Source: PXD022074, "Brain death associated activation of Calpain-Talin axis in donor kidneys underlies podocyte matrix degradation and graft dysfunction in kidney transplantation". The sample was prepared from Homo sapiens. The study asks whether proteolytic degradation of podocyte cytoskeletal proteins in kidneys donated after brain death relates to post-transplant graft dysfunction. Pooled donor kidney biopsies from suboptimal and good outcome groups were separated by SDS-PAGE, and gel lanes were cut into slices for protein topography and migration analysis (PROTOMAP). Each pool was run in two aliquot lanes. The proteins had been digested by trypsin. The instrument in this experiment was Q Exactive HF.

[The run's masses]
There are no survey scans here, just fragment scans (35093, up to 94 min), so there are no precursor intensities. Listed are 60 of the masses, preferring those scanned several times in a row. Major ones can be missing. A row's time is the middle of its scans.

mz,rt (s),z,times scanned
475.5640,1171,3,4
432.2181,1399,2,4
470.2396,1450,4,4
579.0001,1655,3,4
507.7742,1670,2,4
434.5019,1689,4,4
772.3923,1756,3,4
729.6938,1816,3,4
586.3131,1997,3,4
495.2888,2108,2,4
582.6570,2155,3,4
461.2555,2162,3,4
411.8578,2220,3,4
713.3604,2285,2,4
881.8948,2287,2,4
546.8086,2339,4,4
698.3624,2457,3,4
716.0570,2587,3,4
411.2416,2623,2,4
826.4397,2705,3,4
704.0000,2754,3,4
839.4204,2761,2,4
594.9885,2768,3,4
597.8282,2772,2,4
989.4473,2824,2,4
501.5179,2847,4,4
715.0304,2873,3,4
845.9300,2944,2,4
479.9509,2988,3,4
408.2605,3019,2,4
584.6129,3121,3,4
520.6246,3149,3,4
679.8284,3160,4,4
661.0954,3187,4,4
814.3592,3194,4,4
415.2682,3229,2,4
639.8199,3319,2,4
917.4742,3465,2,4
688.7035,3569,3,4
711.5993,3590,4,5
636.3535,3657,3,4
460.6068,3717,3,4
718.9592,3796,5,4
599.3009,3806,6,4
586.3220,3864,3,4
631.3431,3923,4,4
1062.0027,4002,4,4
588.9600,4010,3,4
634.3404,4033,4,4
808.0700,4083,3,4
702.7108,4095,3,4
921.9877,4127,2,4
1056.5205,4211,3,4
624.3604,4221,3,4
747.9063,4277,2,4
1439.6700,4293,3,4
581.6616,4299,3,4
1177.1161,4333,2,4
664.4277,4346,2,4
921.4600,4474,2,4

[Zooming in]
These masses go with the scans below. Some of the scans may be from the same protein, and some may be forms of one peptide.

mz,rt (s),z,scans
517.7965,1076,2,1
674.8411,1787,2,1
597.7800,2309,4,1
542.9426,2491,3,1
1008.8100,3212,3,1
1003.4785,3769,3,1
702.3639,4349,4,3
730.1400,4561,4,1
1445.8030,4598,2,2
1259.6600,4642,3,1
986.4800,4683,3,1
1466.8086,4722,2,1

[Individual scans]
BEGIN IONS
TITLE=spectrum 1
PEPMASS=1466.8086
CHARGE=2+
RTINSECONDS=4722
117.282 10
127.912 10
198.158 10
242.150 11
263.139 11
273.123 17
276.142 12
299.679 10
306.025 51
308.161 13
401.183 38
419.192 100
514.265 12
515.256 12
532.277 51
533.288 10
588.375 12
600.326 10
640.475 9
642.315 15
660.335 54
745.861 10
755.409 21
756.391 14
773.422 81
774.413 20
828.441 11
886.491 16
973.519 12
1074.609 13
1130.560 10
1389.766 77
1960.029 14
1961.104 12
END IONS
Peak identities:
y5: 588.38
y10: 1074.61
y13: 1389.77
b3: 419.19
b4: 532.28
b5: 660.34
b6: 773.42
b7: 886.49
b8: 973.52
b2-H2O: 273.12
b3-H2O: 401.18
b4-H2O: 514.27
b4-NH3: 515.26
b5-H2O: 642.32
b6-H2O: 755.41
b6-NH3: 756.39
a2: 263.14
int(QL): 242.15
Call: [Acetyl]-TFQLQLLSPSSSIVPAFNTGTITQVIK
Estimated confidence: tentative, 40%
Protein: AP-1 complex subunit gamma-1 (AP1G1, O43747), if the peptide is right

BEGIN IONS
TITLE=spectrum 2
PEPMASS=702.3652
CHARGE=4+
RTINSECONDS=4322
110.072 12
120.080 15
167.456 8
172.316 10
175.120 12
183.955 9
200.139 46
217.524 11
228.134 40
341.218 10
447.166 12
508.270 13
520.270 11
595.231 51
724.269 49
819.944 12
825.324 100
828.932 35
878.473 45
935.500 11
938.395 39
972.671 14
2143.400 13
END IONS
Peak identities:
y1: 175.12
y4: 595.23
y5: 724.27
y6: 825.32
y7: 938.40
b2: 228.13
b3: 341.22
b15²⁺: 828.93
b16²⁺: 878.47
y3-NH3: 447.17
b15-H2O²⁺: 819.94
a2: 200.14
imm(H): 110.07
Call: NLLNEKNHGVLHTSVVLLTEMC[Carbamidomethyl]ER
Estimated confidence: good, 90%
Protein: AP-1 complex subunit gamma-1 (AP1G1, O43747)

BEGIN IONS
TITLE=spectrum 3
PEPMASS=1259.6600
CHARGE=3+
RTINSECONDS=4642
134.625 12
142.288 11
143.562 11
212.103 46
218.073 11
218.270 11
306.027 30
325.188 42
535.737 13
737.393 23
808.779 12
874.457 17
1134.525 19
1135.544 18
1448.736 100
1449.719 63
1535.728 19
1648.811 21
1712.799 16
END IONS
Peak identities:
y6: 737.39
y7: 874.46
y13: 1535.73
y14: 1648.81
b14: 1448.74
int(PN): 212.10
int(PNL): 325.19
Call: VLTTAGSYVRDDAVPNLIQLITNSVEMHAYTVQR isolated at M+2
Estimated confidence: tentative, 55%
Protein: AP-1 complex subunit gamma-1 (AP1G1, O43747), if the peptide is right

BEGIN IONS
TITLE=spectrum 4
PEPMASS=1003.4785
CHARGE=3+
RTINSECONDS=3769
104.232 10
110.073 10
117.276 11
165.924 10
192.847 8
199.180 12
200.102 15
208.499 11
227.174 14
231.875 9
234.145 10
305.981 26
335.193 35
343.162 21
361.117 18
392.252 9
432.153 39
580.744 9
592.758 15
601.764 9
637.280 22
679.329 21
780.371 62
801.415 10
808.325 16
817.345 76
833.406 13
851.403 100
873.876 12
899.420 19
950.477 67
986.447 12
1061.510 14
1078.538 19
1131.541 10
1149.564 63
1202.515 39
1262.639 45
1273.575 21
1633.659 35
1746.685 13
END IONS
Peak identities:
y2: 234.15
y3: 335.19
y6: 679.33
y7: 780.37
y8: 851.40
y9: 950.48
y10: 1078.54
y11: 1149.56
y12: 1262.64
b2: 227.17
b8: 899.42
b9: 986.45
b11: 1202.52
b11²⁺: 601.76
b12: 1273.58
b12²⁺: 637.28
b15: 1633.66
b15²⁺: 817.35
b16²⁺: 873.88
y8-H2O: 833.41
y10-NH3: 1061.51
b11-H2O²⁺: 592.76
b15-H2O²⁺: 808.33
a2: 199.18
int(AQ): 200.10
int(NDI): 343.16
int(MND): 361.12
int(AMND): 432.15
Call: ILGRNDDDSSEAMNDILAQVATNTETSK
Estimated confidence: firm, 99%
Protein: AP-1 complex subunit gamma-1 (AP1G1, O43747)

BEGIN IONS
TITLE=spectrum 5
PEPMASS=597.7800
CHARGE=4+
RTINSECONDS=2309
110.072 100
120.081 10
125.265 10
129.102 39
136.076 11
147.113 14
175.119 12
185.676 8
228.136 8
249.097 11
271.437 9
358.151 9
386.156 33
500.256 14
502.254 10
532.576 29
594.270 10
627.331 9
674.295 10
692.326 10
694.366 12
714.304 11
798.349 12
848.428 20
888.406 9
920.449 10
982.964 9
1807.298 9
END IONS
Peak identities: nothing assigned
Call: none found

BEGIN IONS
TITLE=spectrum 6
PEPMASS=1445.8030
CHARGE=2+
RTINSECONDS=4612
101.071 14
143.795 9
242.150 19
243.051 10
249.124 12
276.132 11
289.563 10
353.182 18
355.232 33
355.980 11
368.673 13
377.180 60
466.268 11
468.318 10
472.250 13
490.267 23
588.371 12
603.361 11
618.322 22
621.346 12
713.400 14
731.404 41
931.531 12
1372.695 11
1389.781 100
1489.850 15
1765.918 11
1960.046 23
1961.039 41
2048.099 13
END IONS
Peak identities:
y5: 588.37
y13: 1389.78
y19: 1960.05
b2: 249.12
b3: 377.18
b4: 490.27
b5: 618.32
b6: 731.40
b8: 931.53
b4-H2O: 472.25
b6-H2O: 713.40
int(QL): 242.15
int(FQ): 276.13
int(LQL): 355.23
int(LQLL): 468.32
imm(Q): 101.07
y19+i: 1961.04
Call: TFQLQLLSPSSSIVPAFNTGTITQVIK
Estimated confidence: good, 90%
Protein: AP-1 complex subunit gamma-1 (AP1G1, O43747)

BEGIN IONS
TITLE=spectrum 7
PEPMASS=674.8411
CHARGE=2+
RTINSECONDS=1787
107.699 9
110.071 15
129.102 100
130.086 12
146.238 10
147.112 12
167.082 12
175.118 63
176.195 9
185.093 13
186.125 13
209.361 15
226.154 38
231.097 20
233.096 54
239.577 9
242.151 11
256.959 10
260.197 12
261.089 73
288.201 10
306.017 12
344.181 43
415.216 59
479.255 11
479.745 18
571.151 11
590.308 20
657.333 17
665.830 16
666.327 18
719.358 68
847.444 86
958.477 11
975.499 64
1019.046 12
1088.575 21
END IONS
Peak identities:
y1: 175.12
y2: 288.20
y5: 590.31
y6: 719.36
y7: 847.44
y8: 975.50
y9: 1088.58
b2: 261.09
y7-H2O²⁺: 415.22
y8-NH3: 958.48
y8-H2O²⁺: 479.26
y8-NH3²⁺: 479.75
a2: 233.10
parent-H2O²⁺: 665.83
parent-NH3²⁺: 666.33
int(IQ): 242.15
Call: EMIQKEC[Carbamidomethyl]AAIR
Estimated confidence: firm, 99%
Protein: AP-1 complex subunit gamma-1 (AP1G1, O43747)

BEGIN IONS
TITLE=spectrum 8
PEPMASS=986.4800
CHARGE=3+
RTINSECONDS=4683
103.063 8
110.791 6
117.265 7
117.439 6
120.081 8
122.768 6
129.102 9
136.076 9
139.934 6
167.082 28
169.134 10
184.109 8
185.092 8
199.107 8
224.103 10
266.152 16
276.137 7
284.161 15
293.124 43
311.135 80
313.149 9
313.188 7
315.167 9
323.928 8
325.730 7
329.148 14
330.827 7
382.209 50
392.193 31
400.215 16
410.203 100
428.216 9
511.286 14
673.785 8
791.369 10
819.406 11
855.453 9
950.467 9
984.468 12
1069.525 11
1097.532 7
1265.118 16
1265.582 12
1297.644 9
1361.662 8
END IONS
Peak identities:
y8: 950.47
y9: 1097.53
y22²⁺: 1265.12
b4: 329.15
b5: 428.22
b20²⁺: 1069.53
b3-H2O: 224.10
b4-H2O: 311.14
b5-H2O: 410.20
int(PSV-H2O): 266.15
int(PSV): 284.16
int(SVQ): 315.17
int(PVSVQ): 511.29
imm(F): 120.08
imm(Y): 136.08
Call: SGPSVPVSVQTKDDVYEAFMKEMEGLL isolated at M+1
Estimated confidence: tentative, 60%
Protein: WW domain-binding protein 11 (WBP11, Q9Y2W2), if the peptide is right

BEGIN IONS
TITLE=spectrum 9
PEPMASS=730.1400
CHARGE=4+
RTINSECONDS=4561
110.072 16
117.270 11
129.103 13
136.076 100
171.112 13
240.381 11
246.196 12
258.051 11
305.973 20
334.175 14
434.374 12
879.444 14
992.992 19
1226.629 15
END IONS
Peak identities:
y7: 879.44
y16²⁺: 992.99
b2: 171.11
b3: 334.18
y1-H2O: 129.10
y21-H2O²⁺: 1226.63
imm(H): 110.07
imm(Y): 136.08
Call: IGYLGAMLLLDERQDVHLLMTNC[Carbamidomethyl]IK isolated at M+1
Estimated confidence: tentative, 60%
Protein: AP-1 complex subunit gamma-1 (AP1G1, O43747), if the peptide is right

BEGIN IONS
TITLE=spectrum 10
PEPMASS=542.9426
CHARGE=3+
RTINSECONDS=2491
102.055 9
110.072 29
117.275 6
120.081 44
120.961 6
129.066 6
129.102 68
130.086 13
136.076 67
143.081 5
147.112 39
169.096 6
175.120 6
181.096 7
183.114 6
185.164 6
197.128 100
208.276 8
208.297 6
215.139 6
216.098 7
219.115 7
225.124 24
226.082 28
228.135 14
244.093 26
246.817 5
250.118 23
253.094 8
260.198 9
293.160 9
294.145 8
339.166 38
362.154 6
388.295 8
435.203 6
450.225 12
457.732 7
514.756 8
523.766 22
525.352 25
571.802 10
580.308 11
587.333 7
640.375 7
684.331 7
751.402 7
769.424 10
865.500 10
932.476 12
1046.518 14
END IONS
Peak identities:
y1: 147.11
y2: 260.20
y3: 388.30
y4: 525.35
y5: 640.38
y6: 769.42
y7: 932.48
y8: 1046.52
y8²⁺: 523.77
y9²⁺: 580.31
b2: 225.12
b3: 339.17
y1-H2O: 129.10
y1-NH3: 130.09
y6-H2O: 751.40
y7-H2O²⁺: 457.73
y8-H2O²⁺: 514.76
y9-NH3²⁺: 571.80
a2: 197.13
int(NE-CO): 216.10
int(NE-H2O): 226.08
int(LN): 228.14
int(NE): 244.09
int(DH): 253.09
imm(E): 102.06
imm(H): 110.07
imm(Y): 136.08
Call: [Gln->pyro-Glu]-QLNEINYEDHKLK
Estimated confidence: firm, 99%
Protein: Complement factor B (CFB, P00751)

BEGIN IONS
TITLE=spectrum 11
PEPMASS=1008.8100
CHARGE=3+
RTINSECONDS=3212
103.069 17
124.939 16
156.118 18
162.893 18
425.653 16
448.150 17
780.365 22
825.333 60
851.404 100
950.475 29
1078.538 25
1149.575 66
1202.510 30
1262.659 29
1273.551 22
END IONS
Relative to scan 4, the neutral mass is about 15.99 Da heavier. The peaks in common include that scan's b11, b12, y7, y8, y9, y10, y11 and y12. Moved by the same mass, divided by the ion's charge: scan 4's b15²⁺ to 825.33.
Peak identities:
y7: 780.37
y8: 851.40
y9: 950.48
y10: 1078.54
y11: 1149.58
y12: 1262.66
b11: 1202.51
b12: 1273.55
b15²⁺: 825.33
Call: ILGRNDDDSSEAM[Oxidation]NDILAQVATNTETSK
Estimated confidence: good, 90%
Protein: AP-1 complex subunit gamma-1 (AP1G1, O43747)

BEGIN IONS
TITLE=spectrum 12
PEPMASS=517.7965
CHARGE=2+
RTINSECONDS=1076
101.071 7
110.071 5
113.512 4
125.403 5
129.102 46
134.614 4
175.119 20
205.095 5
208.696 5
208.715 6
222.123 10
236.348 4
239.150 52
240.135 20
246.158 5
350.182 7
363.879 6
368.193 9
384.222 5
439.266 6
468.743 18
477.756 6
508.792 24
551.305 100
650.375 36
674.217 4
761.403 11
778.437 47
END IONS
Peak identities:
y1: 175.12
y2: 246.16
y5: 551.31
y6: 650.38
y7: 778.44
y7-NH3: 761.40
b2-H2O: 239.15
b2-NH3: 240.14
b3-NH3: 368.19
a1: 101.07
parent-H2O²⁺: 508.79
imm(H): 110.07
Call: QKQVPAHAR
Estimated confidence: firm, 99%
Protein: Complement factor B (CFB, P00751)

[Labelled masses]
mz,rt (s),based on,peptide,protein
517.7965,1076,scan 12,QKQVPAHAR,CFB
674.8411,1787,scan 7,EMIQKEC[Carbamidomethyl]AAIR,AP1G1
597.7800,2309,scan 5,unassigned,-
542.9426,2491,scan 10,[Gln->pyro-Glu]-QLNEINYEDHKLK,CFB
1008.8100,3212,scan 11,ILGRNDDDSSEAM[Oxidation]NDILAQVATNTETSK,AP1G1
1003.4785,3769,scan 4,ILGRNDDDSSEAMNDILAQVATNTETSK,AP1G1
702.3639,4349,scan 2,NLLNEKNHGVLHTSVVLLTEMC[Carbamidomethyl]ER,AP1G1
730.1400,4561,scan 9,IGYLGAMLLLDERQDVHLLMTNC[Carbamidomethyl]IK isolated at M+1 (uncertain),"AP1G1, if the peptide is right"
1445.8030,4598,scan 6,TFQLQLLSPSSSIVPAFNTGTITQVIK,AP1G1
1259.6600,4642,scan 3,VLTTAGSYVRDDAVPNLIQLITNSVEMHAYTVQR isolated at M+2 (uncertain),"AP1G1, if the peptide is right"
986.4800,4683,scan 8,SGPSVPVSVQTKDDVYEAFMKEMEGLL isolated at M+1 (uncertain),"WBP11, if the peptide is right"
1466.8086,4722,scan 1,[Acetyl]-TFQLQLLSPSSSIVPAFNTGTITQVIK (only a guess),"AP1G1, if the peptide is right"

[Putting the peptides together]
- Scans 2, 4, 6, 7 and 11: 4 peptides of AP-1 complex subunit gamma-1 (AP1G1, O43747). These scans cover residues 25-35, 181-204, 255-282 and 757-783 of its 822 residues. Scans 1, 3 and 9 may belong here too.
- Scans 10 and 12: 2 peptides of Complement factor B (CFB, P00751). These scans cover residues 338-350 and 731-739 of its 764 residues.